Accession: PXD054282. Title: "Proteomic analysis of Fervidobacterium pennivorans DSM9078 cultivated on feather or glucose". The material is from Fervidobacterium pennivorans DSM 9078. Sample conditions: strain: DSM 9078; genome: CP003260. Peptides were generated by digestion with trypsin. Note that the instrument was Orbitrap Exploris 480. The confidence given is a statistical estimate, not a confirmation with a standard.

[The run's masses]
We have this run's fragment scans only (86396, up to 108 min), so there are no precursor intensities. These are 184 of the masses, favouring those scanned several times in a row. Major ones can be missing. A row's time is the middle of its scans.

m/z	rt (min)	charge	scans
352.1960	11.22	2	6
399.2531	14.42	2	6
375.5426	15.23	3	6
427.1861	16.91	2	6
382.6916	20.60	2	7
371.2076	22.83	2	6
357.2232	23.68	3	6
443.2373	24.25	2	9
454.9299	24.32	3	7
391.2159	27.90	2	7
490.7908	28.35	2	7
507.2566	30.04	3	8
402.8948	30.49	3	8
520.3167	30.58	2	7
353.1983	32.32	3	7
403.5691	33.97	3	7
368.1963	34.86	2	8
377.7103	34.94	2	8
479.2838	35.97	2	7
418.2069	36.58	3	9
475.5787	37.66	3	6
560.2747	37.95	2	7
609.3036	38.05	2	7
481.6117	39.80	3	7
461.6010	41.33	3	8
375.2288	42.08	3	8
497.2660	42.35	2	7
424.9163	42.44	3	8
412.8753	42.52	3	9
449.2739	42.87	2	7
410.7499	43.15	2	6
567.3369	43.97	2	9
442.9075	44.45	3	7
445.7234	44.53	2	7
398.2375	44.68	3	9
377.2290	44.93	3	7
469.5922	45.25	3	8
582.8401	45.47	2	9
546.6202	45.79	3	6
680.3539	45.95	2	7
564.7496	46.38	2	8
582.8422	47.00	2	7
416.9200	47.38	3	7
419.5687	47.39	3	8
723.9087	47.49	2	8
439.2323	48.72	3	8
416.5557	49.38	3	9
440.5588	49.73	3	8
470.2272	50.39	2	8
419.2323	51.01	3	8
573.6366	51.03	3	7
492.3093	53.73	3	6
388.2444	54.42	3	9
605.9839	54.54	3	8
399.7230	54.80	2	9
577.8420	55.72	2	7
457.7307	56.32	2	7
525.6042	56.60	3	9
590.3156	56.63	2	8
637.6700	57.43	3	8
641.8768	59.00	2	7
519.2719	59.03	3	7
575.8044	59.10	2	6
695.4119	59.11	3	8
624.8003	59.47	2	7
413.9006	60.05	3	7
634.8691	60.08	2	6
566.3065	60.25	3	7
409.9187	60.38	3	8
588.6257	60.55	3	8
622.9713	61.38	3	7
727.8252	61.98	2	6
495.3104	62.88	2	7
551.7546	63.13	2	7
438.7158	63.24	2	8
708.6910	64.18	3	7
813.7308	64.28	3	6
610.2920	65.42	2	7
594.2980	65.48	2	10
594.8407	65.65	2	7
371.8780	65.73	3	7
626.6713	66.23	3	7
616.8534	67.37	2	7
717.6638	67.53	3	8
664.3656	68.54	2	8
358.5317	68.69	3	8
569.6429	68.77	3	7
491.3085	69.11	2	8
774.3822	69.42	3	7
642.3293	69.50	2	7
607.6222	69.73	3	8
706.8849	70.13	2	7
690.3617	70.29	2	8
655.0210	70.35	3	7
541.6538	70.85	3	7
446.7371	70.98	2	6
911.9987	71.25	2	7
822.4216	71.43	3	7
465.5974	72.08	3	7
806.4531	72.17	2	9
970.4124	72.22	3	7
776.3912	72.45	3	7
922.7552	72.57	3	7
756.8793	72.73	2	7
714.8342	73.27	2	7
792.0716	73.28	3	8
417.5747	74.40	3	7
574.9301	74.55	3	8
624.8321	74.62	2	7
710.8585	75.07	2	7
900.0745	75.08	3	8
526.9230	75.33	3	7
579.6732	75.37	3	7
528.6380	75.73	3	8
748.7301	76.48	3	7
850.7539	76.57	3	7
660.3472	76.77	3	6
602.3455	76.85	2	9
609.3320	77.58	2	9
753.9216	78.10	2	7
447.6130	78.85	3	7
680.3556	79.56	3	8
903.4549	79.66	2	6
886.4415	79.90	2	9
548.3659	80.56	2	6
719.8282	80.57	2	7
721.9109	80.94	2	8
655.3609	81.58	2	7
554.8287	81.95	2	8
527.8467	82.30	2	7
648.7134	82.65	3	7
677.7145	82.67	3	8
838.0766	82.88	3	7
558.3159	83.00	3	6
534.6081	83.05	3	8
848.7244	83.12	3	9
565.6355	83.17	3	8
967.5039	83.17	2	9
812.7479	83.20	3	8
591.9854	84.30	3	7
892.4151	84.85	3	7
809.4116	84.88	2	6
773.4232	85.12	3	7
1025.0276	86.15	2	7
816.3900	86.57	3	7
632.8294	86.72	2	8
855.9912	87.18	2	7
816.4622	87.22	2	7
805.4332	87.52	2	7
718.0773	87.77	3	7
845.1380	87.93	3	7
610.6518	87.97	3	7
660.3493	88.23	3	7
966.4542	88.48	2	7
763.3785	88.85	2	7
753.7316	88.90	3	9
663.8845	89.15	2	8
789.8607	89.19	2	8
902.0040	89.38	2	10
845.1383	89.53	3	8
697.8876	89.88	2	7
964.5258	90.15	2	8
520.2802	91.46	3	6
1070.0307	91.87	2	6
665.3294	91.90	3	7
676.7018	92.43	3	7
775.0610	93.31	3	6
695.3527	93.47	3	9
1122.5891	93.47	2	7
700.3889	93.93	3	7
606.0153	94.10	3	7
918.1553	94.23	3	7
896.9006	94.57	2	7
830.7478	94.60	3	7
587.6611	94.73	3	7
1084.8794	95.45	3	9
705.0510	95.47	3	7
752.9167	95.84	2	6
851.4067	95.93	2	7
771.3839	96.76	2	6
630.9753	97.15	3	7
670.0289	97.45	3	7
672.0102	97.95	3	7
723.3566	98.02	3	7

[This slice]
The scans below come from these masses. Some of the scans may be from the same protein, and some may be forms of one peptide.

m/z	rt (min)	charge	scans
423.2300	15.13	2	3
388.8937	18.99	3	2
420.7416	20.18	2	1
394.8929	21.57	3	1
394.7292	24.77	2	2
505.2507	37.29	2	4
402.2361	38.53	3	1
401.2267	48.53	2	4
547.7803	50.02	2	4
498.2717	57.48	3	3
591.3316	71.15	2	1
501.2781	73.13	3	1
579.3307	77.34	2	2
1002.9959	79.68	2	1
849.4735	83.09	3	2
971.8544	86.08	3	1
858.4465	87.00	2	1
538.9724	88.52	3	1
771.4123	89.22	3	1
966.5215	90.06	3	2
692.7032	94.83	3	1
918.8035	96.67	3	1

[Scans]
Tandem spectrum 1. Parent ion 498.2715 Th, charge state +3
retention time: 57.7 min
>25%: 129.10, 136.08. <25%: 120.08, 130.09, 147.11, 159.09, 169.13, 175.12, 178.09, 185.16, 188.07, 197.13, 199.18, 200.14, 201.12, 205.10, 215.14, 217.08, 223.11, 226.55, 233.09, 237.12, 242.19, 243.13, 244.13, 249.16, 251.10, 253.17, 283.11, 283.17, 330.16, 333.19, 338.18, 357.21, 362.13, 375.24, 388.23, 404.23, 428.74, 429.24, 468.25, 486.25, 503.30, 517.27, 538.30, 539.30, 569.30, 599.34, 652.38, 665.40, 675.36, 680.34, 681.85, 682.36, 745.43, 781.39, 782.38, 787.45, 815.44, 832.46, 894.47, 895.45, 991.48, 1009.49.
Best hit: IELKDLTYENVR, 99%
Fragment matches:
136.08,imm(Y)
175.12,y1
215.14,a2
242.19,internal LK
243.13,b2
330.16,internal DLT
357.21,internal LKD
388.23,y3
486.25,internal ELKD
517.27,y4
569.30,y9++
599.34,b5
680.34,y5
781.39,y6
894.47,y7
991.48,y8-H2O
1009.49,y8

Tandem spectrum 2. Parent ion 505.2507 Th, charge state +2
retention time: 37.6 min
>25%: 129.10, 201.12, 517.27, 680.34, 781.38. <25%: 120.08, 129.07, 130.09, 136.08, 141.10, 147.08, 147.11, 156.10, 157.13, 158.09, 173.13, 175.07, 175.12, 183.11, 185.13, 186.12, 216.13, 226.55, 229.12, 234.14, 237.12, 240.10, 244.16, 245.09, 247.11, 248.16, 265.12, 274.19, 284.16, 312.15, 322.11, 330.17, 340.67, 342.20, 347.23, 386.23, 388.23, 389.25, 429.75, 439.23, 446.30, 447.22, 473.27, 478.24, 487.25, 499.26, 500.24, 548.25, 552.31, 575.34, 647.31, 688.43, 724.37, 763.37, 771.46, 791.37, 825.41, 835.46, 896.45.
Against scan 1, the neutral mass is about 483.31 Da lighter. Shared peaks include scan 1's y1, y3, y4, y5 and y6.
Best hit: DLTYENVR, 99%
Fragment matches:
136.08,imm(Y)
158.09,y1-NH3
175.12,y1
201.12,a2
229.12,b2
237.12,internal TY-CO
247.11,internal TY-H2O
265.12,internal TY
274.19,y2
312.15,b3-H2O
330.17,b3
340.67,y5++
388.23,y3
439.23,y7-NH3++
499.26,y4-H2O
500.24,y4-NH3
517.27,y4
680.34,y5
763.37,y6-H2O
781.38,y6

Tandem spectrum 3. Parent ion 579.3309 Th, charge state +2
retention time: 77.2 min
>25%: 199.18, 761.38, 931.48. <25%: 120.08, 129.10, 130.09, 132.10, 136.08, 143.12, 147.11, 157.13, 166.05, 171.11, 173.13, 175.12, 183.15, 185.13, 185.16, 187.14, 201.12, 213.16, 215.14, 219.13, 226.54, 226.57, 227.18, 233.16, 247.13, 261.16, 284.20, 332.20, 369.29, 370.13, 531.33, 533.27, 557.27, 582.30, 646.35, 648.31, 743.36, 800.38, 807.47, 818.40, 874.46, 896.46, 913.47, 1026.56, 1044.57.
Best hit: ILGIDDRVGSL, 99%
Fragment matches:
132.10,y1
143.12,internal LG-CO
171.11,internal LG
199.18,a2
201.12,y2-H2O
219.13,y2
227.18,b2
284.20,b3
531.33,y5
646.35,y6
743.36,y7-H2O
761.38,y7
874.46,y8
913.47,y9-H2O
931.48,y9
1026.56,b10
1044.57,y10

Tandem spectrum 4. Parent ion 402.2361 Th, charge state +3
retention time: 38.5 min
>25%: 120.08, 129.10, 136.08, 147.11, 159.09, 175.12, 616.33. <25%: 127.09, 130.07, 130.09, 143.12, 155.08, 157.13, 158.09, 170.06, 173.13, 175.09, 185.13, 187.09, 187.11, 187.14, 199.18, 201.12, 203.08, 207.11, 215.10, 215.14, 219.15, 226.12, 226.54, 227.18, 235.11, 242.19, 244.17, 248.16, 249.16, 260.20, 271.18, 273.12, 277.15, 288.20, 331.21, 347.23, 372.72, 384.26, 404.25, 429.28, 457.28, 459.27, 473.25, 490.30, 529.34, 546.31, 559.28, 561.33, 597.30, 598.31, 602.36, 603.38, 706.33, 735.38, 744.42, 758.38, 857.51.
Best hit: LYAIKPDGSLK, 99%
Fragment matches:
129.10,y1-H2O
130.09,y1-NH3
136.08,imm(Y)
147.11,y1
242.19,y2-H2O
249.16,a2
260.20,y2
277.15,b2
347.23,y3
372.72,y7++
404.25,y4
546.31,y10++
616.33,y6
744.42,y7
857.51,y8

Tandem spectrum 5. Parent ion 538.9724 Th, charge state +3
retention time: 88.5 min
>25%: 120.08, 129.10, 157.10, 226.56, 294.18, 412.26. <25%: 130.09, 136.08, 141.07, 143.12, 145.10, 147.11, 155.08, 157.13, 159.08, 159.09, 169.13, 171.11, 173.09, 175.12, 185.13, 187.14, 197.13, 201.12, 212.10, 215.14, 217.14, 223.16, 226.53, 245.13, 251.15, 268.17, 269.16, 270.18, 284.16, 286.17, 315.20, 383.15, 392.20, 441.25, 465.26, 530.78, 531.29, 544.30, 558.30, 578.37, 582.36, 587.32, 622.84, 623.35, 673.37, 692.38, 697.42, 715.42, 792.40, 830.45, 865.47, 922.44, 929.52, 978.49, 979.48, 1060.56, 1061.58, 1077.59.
Best hit: GVLTAIMVDHPVIHL, 99%
Fragment matches:
129.10,a2
157.10,b2
251.15,y2-H2O
268.17,internal LTA-H2O
269.16,y2
270.18,b3
286.17,internal LTA
465.26,y8++
530.78,y9++
578.37,y5
587.32,y10++
622.84,y11++
673.37,y12++
715.42,y6
830.45,y7
929.52,y8
1060.56,y9

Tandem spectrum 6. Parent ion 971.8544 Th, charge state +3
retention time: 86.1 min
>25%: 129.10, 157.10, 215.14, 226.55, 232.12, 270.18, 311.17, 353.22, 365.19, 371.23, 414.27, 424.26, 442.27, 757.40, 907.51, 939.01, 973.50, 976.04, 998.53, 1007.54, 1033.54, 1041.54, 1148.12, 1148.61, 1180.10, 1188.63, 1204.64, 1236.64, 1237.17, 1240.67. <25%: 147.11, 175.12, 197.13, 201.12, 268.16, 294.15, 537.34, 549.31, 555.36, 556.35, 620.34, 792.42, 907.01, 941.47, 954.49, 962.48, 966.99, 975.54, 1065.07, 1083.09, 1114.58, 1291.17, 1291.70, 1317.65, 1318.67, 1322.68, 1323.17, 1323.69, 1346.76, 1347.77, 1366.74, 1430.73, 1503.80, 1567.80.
Against scan 5, the neutral mass is about 1298.65 Da heavier. Recurring here: scan 5's b2 and b3. Moved by the same mass, divided by the ion's charge: that scan's y2 to 1567.80 (y14 here), y8++ to 1114.58 (y20++ here), y9++ to 1180.10 (y21++ here), y10++ to 1236.64 (y22++ here), y12++ to 1322.68 (y24++ here).
Best hit: GVLTAIMVDHPVIHLEFANVHAALAM(ox)K, 99%
Fragment matches:
129.10,a2
147.11,y1
157.10,b2
197.13,internal PV
215.14,internal LT
270.18,b3
294.15,y2
353.22,b4-H2O
365.19,y3
371.23,b4
414.27,a5
424.26,b5-H2O
442.27,b5
537.34,b6-H2O
549.31,y5
555.36,b6
620.34,y6
757.40,y7
907.01,y17-CH4SO++
907.51,y17-CH4SO++ isotope
939.01,y17++
975.54,y18-CH4SO++
976.04,y18-CH4SO++ isotope
998.53,y18-H2O++
1007.54,y18++
1041.54,y10
1065.07,y19++
1114.58,y20++
1180.10,y21++
1188.63,y11
1204.64,y22-CH4SO++
1236.64,y22++
1317.65,y12
1322.68,y24++
1346.76,b13
1347.77,b13 isotope
1366.74,y13-CH4SO
1430.73,y13
1503.80,y14-CH4SO
1567.80,y14

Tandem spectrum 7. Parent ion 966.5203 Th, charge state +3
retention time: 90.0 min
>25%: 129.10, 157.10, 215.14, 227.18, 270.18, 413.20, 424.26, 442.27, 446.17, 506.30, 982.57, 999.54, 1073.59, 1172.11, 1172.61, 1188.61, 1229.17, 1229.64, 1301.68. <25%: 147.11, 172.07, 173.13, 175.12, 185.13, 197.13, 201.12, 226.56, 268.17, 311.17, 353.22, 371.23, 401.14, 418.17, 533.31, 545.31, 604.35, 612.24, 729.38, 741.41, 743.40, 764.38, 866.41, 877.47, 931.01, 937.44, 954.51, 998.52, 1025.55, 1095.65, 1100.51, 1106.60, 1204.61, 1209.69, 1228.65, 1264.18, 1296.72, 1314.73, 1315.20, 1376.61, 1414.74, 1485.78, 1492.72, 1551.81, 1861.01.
Compared with scan 6, this peptide measures about 16.00 Da lighter. The peaks in common include that scan's b2, b3, b4, b5 and y1. Moved by the same mass: scan 6's y5 to 533.31, y6 to 604.35, y7 to 741.41, y10 to 1025.55, y13 to 1414.74.
Best hit: GVLTAIMVDHPVIHLEFANVHAALAMK, 99%
Fragment matches:
129.10,a2
147.11,y1
157.10,b2
270.18,b3
353.22,b4-H2O
371.23,b4
424.26,b5-H2O
442.27,b5
533.31,y5
604.35,y6
741.41,y7
931.01,y17++
999.54,y18++
1025.55,y10
1106.60,y20++
1172.11,y21++
1172.61,y21++ isotope
1228.65,y22++
1264.18,y23++
1414.74,y13
1551.81,y14
1861.01,y17
Probable second peptide in the scan: ITSFDASNLPVQIAAEVR, charge 2, m/z 966.01; its peaks: y1 175.12, b2 215.14, y5 545.31, y9 982.57, y10 1095.65, y11 1209.69, y12 1296.72

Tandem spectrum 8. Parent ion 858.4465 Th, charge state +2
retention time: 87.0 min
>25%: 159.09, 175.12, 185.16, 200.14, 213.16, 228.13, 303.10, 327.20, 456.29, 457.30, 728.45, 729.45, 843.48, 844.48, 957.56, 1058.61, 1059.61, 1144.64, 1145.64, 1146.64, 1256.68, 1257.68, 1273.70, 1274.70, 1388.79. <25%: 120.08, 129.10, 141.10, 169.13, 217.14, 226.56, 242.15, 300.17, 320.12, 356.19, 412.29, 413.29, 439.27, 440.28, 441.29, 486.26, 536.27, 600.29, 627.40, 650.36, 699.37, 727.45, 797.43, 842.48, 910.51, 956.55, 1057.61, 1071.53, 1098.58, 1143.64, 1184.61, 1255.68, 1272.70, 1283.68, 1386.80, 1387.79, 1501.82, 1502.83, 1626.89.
Best hit: VGSLEVGKDADIVIWD, 70%
Fragment matches:
129.10,a2
159.09,imm(W)
320.12,y2
486.26,b5
536.27,b11++
1071.53,b11
1184.61,b12
1255.68,a13
1283.68,b13

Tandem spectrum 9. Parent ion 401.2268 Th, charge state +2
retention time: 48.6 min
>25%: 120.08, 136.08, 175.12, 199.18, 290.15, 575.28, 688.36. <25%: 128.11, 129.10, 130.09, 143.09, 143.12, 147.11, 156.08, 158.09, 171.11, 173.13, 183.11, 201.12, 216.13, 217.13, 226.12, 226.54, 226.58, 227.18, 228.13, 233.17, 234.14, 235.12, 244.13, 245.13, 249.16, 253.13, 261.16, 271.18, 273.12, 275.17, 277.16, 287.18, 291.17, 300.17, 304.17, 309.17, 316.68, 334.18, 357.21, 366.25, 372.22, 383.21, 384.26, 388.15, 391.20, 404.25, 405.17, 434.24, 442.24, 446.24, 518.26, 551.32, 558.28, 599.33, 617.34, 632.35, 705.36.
Relative to scan 3, this peptide measures about 356.21 Da lighter. The peaks in common include scan 3's b2. Shifted by that mass: that scan's y5 to 175.12 (y1 here), y6 to 290.15 (y2 here), y7 to 405.17 (y3 here), y8 to 518.26 (y4 here), y9 to 575.28 (y5 here).
Best hit: ILGIDDR, 99%
Fragment matches:
143.12,internal LG-CO
158.09,y1-NH3
171.11,internal LG
175.12,y1
199.18,a2
227.18,b2
273.12,y2-NH3
290.15,y2
388.15,y3-NH3
405.17,y3
518.26,y4
575.28,y5
688.36,y6

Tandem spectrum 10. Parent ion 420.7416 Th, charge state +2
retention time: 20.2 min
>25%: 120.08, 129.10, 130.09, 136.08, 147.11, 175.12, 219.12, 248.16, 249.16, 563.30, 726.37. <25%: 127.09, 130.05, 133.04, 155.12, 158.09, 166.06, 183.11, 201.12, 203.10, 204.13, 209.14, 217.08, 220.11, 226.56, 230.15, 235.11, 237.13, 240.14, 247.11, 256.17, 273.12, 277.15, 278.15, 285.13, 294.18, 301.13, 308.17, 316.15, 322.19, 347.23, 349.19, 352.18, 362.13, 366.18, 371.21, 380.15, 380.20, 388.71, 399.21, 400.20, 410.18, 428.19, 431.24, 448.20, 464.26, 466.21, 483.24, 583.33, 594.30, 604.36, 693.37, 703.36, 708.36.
Best hit: VHAALAMK, 99%
Fragment matches:
129.10,y1-H2O
130.09,y1-NH3
147.11,y1
209.14,a2
237.13,b2
278.15,y2
308.17,b3
349.19,y3
371.21,y7++

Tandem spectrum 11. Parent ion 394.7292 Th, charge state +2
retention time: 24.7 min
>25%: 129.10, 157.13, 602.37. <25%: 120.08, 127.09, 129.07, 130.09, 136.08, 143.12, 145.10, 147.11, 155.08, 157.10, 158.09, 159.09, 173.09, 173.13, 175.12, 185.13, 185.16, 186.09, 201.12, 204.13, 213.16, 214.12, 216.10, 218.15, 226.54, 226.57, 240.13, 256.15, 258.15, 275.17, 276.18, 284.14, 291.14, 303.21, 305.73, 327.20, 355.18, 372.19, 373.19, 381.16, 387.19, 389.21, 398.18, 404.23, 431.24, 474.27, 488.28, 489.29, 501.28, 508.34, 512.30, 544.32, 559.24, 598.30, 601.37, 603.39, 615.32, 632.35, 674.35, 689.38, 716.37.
Best hit: VGSLEVGK, 50% or VGSIEVGK, 50%
The I/L forms fit the peaks equally well.
Fragment matches for the first candidate:
129.10,a2
130.09,y1-NH3
147.11,y1
157.10,b2
204.13,y2
303.21,y3
632.35,y6
689.38,y7
Probable second peptide in the scan: AIIVNAGK, charge 2, m/z 393.25; its peaks: b2 185.13, y3 275.17, y4 389.21, y5 488.28, y6 601.37

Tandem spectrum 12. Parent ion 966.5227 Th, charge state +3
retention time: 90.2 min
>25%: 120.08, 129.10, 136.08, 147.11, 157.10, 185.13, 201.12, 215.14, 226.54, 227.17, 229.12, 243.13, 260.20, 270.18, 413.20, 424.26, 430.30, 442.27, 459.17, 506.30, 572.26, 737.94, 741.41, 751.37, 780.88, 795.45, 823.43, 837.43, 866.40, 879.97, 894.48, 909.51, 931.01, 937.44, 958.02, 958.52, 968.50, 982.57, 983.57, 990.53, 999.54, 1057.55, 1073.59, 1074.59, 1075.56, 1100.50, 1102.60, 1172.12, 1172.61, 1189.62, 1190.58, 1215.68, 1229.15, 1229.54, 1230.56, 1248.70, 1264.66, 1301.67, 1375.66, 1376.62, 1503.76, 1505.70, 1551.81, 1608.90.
Same precursor as scan 7 and at about the same time. The peaks in common include scan 7's b3, b5, y1, y7, y14, y17++, y18++ and y21++.
Best hit: GVLTAIMVDHPVIHLEFANVHAALAMK, 90%
Fragment matches:
120.08,imm(F)
129.10,a2
147.11,y1
157.10,b2
270.18,b3
424.26,b5-H2O
442.27,b5
741.41,y7
823.43,y8-NH3
931.01,y17++
990.53,y18-H2O++
999.54,y18++
1172.12,y21++
1172.61,y11
1301.67,y12
1551.81,y14

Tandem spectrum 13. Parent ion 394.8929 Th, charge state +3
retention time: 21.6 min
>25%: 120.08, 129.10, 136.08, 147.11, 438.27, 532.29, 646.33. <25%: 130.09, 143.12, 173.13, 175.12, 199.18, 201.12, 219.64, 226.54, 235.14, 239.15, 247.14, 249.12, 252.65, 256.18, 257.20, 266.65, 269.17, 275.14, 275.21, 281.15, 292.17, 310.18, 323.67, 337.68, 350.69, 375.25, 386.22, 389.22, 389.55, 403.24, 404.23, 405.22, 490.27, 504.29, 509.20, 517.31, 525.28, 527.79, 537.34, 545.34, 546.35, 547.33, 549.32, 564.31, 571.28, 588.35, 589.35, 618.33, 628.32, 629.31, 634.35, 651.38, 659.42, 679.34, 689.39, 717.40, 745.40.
Best hit: VRFENVYKK, 99%
Fragment matches:
120.08,b2-NH3++
129.10,y1-H2O
130.09,y1-NH3
136.08,imm(Y)
147.11,y1
219.64,y3++
239.15,b2-NH3
256.18,b2
257.20,y2-H2O
266.65,b4++
269.17,y4++
275.21,y2
292.17,internal YK
323.67,b5++
375.25,a3
386.22,b3-NH3
389.22,precursor-NH3+++
403.24,b3
438.27,y3
504.29,a4
532.29,b4
537.34,y4
618.33,a5
628.32,b5-H2O
634.35,y5-NH3
646.33,b5
651.38,y5
717.40,a6
745.40,b6

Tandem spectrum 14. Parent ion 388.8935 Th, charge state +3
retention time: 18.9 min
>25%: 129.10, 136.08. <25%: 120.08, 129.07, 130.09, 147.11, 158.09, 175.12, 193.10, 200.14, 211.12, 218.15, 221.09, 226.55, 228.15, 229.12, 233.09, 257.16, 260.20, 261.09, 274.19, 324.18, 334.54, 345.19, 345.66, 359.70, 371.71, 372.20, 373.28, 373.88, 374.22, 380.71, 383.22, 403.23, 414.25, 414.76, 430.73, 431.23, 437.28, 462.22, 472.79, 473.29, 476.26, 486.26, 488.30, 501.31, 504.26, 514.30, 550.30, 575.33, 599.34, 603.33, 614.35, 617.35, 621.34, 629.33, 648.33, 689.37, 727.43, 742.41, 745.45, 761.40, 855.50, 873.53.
Best hit: YGAKKEDLLK, 99%
Fragment matches:
129.07,internal GA
129.10,y1-H2O
130.09,y1-NH3
136.08,imm(Y)
147.11,y1
193.10,a2
200.14,internal AK
221.09,b2
229.12,internal DL
257.16,internal GAK
260.20,y2
334.54,y9+++
373.28,y3
383.22,precursor-NH3+++
437.28,y7++
472.79,y8++
486.26,internal KEDL
488.30,y4
501.31,y9++
599.34,y5-H2O
617.35,y5
727.43,y6-H2O
745.45,y6

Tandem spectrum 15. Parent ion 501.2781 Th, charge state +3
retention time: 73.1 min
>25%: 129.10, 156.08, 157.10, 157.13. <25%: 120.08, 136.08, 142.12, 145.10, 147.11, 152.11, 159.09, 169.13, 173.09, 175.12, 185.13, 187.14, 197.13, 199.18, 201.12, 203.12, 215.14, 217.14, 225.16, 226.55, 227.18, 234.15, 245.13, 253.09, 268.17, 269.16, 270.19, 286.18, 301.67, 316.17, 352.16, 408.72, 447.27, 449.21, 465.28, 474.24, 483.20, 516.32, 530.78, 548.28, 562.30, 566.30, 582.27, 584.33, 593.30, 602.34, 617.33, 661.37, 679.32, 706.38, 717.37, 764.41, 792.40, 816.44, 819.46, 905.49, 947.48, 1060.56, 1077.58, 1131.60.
Compared with scan 5, this peptide measures about 113.08 Da lighter. Shared peaks include that scan's b2. Moved by the same mass: that scan's y2 to 156.08 (y1 here), y5 to 465.28 (y4 here), y6 to 602.34 (y5 here), y7 to 717.37 (y6 here), y8 to 816.44 (y7 here).
Best hit: GVLTAIMVDHPVIH, 99%
Fragment matches:
129.10,a2
145.10,internal TA-CO
156.08,y1
157.10,b2
157.13,internal AI-CO
169.13,internal PV-CO
173.09,internal TA
185.13,internal AI
187.14,internal LT-CO
197.13,internal PV
215.14,internal LT
217.14,internal IM-CO
245.13,internal IM
253.09,internal DH
268.17,internal LTA-H2O
269.16,y2
286.18,internal LTA
301.67,y5++
352.16,internal VDH
408.72,y7++
447.27,y4-H2O
449.21,internal VDHP
465.28,y4
474.24,y8++
483.20,internal MVDH
530.78,y9++
566.30,y10++
602.34,y5
717.37,y6
816.44,y7
947.48,y8
1060.56,y9
1131.60,y10

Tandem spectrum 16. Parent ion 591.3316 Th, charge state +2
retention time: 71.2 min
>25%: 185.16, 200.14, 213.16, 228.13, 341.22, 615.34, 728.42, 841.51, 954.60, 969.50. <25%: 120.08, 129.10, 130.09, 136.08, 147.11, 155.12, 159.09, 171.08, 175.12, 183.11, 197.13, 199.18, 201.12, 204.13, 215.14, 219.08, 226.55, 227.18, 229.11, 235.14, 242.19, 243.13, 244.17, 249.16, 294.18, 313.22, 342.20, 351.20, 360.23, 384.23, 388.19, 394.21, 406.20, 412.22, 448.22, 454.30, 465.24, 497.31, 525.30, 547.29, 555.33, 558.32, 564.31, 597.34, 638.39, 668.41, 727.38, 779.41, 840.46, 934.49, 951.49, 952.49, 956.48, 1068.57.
Best hit: LVELYVNGFK, 99%
Fragment matches:
120.08,imm(F)
129.10,y1-H2O
130.09,y1-NH3
136.08,imm(Y)
147.11,y1
185.16,a2
213.16,b2
215.14,internal EL-CO
243.13,internal EL
294.18,y2
342.20,b3
351.20,y3
388.19,internal ELY-H2O
406.20,internal ELY
412.22,y7-NH3++
448.22,y4-NH3
465.24,y4
547.29,y5-NH3
564.31,y5
727.38,y6
840.46,y7
951.49,y8-H2O
969.50,y8
1068.57,y9
Probable second peptide in the scan: NILLIGPTGVGK, charge 2, m/z 591.37; its peaks: y2 204.13, b2 228.13, b3 341.22, y4 360.23, b4 454.30, y6 558.32, y7 615.34, y8 728.42, y9 841.51, y10 954.60

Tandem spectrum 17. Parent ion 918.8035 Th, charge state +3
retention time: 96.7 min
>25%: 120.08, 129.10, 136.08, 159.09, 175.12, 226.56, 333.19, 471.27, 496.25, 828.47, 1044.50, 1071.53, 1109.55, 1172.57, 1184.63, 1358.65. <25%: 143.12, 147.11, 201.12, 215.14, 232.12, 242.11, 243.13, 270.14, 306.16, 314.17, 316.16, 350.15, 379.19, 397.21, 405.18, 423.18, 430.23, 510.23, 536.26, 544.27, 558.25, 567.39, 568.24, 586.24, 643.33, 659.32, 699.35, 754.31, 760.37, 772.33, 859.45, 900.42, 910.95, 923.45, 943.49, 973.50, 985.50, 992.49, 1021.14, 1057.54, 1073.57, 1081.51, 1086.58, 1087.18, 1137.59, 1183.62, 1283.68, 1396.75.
Best hit: VGSLEVGKDADIVIWDNDPFLPQAR, 90%
Fragment matches:
120.08,imm(F)
129.10,a2
159.09,imm(W)
175.12,y1
471.27,y4
536.26,b11++
828.47,y7
943.49,y8
1057.54,y9
1071.53,b11
1172.57,y10
1283.68,b13
1358.65,y11

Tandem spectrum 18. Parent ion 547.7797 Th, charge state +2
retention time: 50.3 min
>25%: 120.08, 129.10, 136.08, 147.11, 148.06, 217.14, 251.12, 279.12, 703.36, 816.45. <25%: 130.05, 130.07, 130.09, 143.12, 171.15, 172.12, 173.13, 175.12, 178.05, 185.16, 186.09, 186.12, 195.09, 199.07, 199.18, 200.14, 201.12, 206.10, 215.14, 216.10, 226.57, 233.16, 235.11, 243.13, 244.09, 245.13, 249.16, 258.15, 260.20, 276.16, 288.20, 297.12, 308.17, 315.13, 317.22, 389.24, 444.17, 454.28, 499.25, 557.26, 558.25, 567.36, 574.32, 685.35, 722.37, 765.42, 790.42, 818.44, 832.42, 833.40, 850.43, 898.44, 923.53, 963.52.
Best hit: MFIEGQEIK, 98%
Fragment matches:
120.08,imm(F)
129.10,y1-H2O
130.09,y1-NH3
147.11,y1
251.12,a2
260.20,y2
279.12,b2
297.12,internal EGQ-H2O
315.13,internal EGQ
389.24,y3
444.17,internal EGQE
574.32,y5
685.35,y6-H2O
703.36,y6
816.45,y7
963.52,y8

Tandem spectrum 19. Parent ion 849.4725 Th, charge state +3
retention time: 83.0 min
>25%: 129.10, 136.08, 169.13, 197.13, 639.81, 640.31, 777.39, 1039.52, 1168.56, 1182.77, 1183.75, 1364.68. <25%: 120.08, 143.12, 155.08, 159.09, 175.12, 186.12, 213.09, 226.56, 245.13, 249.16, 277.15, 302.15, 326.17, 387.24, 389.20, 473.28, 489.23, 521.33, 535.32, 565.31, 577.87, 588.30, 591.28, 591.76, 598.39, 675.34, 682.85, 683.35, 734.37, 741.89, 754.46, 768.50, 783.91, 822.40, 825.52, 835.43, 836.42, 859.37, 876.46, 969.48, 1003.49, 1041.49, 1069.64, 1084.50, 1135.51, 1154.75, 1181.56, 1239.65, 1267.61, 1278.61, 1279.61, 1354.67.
Best hit: not identified
Several fragments fit a peptide of similar m/z: YIGSGKWDGNGMPPDFFSDINAR, charge 3, m/z 848.73; its peaks: y1 175.12, b2 277.15, y4 473.28, y6 675.34, y8 969.48, b11 1135.51, y10 1181.56, y11 1278.61

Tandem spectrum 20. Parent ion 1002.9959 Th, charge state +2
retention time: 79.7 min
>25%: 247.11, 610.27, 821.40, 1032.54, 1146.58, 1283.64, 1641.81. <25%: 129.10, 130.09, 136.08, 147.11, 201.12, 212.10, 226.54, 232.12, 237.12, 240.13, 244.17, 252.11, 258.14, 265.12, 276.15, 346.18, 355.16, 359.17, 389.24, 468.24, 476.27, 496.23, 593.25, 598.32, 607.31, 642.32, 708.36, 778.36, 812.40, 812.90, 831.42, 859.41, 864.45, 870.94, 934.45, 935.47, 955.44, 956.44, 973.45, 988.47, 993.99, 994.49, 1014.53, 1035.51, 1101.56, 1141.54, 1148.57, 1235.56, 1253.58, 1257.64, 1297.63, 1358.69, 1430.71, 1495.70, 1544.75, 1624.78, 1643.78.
Best hit: not identified

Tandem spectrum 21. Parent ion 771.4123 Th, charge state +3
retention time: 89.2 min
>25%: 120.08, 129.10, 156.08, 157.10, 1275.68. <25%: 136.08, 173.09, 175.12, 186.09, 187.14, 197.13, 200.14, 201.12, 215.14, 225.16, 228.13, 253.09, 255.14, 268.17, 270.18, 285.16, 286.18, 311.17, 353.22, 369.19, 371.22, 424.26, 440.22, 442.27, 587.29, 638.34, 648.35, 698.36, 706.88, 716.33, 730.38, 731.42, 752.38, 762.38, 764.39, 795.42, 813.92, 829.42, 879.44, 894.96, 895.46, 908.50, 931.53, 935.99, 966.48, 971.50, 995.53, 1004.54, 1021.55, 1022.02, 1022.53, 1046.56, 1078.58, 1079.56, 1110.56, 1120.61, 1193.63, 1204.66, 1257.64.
Against scan 7, this peptide measures about 585.32 Da lighter. The peaks in common include that scan's b2, b3 and b5. Moved by the same mass: that scan's y7 to 156.08 (y1 here), y10 to 440.22 (y4 here), y13 to 829.42 (y7 here), y14 to 966.48 (y8 here), y17 to 1275.68 (y11 here).
Best hit: GVLTAIMVDHPVIHLEFANVH, 99%
Fragment matches:
120.08,imm(F)
129.10,a2
156.08,y1
157.10,b2
173.09,internal TA
186.09,internal AN
187.14,internal LT-CO
197.13,internal PV
215.14,internal LT
253.09,internal DH
255.14,y2
268.17,internal LTA-H2O
270.18,b3
285.16,internal ANV
286.18,internal LTA
353.22,b4-H2O
369.19,y3
424.26,b5-H2O
440.22,y4
442.27,b5
587.29,y5
638.34,y11++
698.36,y12-NH3++
706.88,y12++
716.33,y6
764.39,y13++
813.92,y14++
829.42,y7
879.44,y15++
935.99,y16++
966.48,y8
971.50,y17++
1022.02,y18++
1022.53,y18++ isotope
1079.56,y9
1275.68,y11

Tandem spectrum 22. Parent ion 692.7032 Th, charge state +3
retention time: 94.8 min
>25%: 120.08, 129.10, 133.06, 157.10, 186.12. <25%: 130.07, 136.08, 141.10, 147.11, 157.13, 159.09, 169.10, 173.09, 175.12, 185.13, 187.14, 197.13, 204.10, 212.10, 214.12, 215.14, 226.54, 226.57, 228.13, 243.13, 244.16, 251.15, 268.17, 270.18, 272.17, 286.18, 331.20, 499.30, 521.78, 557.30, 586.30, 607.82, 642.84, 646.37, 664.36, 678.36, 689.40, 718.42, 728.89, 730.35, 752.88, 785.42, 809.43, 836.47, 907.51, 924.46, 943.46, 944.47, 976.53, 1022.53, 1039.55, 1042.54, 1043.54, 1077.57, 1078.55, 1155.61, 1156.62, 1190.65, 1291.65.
Relative to scan 21, the neutral mass is about 236.13 Da lighter. The peaks in common include that scan's b2 and b3. Moved by the same mass: that scan's y3 to 133.06 (y1 here), y4 to 204.10 (y2 here), y8 to 730.35 (y6 here), y11 to 1039.55 (y9 here).
Best hit: GVLTAIMVDHPVIHLEFAN, 90%
Fragment matches:
120.08,imm(F)
129.10,a2
133.06,y1
157.10,b2
204.10,y2
268.17,internal LTA-H2O
270.18,b3
286.18,internal LTA
689.40,internal PVIHLE
730.35,y6
1022.53,y9-NH3
1039.55,y9
1291.65,y11

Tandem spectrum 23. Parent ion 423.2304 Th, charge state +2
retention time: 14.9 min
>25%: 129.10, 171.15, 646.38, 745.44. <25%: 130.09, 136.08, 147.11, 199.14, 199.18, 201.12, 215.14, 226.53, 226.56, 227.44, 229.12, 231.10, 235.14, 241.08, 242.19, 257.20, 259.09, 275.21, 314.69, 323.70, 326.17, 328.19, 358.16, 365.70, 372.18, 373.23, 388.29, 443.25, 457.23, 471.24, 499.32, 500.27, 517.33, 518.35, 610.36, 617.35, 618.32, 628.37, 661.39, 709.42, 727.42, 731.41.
Best hit: unknown
Several fragments fit a peptide of similar m/z: VVEEIKK, charge 2, m/z 422.76; its peaks: y1 147.11, b2 199.14, y2 275.21, b3 328.19, y3 388.29, b4 457.23, y4 517.33, y5 646.38, y6 745.44

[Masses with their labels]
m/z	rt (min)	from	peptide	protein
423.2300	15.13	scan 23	unassigned	-
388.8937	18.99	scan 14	YGAKKEDLLK	Amidohydrolase, imidazolonepropionase (H9UB97)
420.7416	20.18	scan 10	VHAALAMK	Amidohydrolase, imidazolonepropionase (H9UB97)
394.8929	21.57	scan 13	VRFENVYKK	Sucrose transporter (A0A172T208)
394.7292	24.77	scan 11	VGSLEVGK (I or L uncertain)	Amidohydrolase, imidazolonepropionase (H9UB97)
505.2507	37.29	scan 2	DLTYENVR	Amidohydrolase, imidazolonepropionase (H9UB97)
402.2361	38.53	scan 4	LYAIKPDGSLK	WD40-like repeat protein (H9UB14)
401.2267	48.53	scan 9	ILGIDDR	Amidohydrolase, imidazolonepropionase (H9UB97)
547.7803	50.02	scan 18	MFIEGQEIK	Amidohydrolase, imidazolonepropionase (H9UB97)
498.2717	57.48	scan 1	IELKDLTYENVR	Amidohydrolase, imidazolonepropionase (H9UB97)
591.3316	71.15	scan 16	LVELYVNGFK	WD40-like repeat protein (H9UB14)
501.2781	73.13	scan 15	GVLTAIMVDHPVIH	Amidohydrolase, imidazolonepropionase (H9UB97)
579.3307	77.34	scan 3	ILGIDDRVGSL	Amidohydrolase, imidazolonepropionase (H9UB97)
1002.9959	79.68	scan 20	unassigned	-
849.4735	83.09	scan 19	unassigned	-
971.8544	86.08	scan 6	GVLTAIMVDHPVIHLEFANVHAALAM(ox)K	Amidohydrolase, imidazolonepropionase (H9UB97)
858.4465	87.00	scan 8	VGSLEVGKDADIVIWD (uncertain)	Amidohydrolase, imidazolonepropionase (H9UB97), if the peptide is right
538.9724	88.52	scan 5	GVLTAIMVDHPVIHL	Amidohydrolase, imidazolonepropionase (H9UB97)
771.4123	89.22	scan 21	GVLTAIMVDHPVIHLEFANVH	Amidohydrolase, imidazolonepropionase (H9UB97)
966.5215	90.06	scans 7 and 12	GVLTAIMVDHPVIHLEFANVHAALAMK	Amidohydrolase, imidazolonepropionase (H9UB97)
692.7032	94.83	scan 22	GVLTAIMVDHPVIHLEFAN	Amidohydrolase, imidazolonepropionase (H9UB97)
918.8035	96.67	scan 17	VGSLEVGKDADIVIWDNDPFLPQAR	Amidohydrolase, imidazolonepropionase (H9UB97)

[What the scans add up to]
- Scans 1, 2, 3, 5, 6, 7, 9, 10, 11, 12, 14, 15, 17, 18, 21 and 22: 14 peptides of Amidohydrolase, imidazolonepropionase (Ferpe_0662, H9UB97). These scans cover residues 277-288, 294-330, 339-370 and 374-382 of its 386 residues. Scan 8 may belong here too.
- Scans 4 and 16: 2 peptides of WD40-like repeat protein (Ferpe_0574, H9UB14). These scans cover residues 57-66 and 157-167 of its 1436 residues.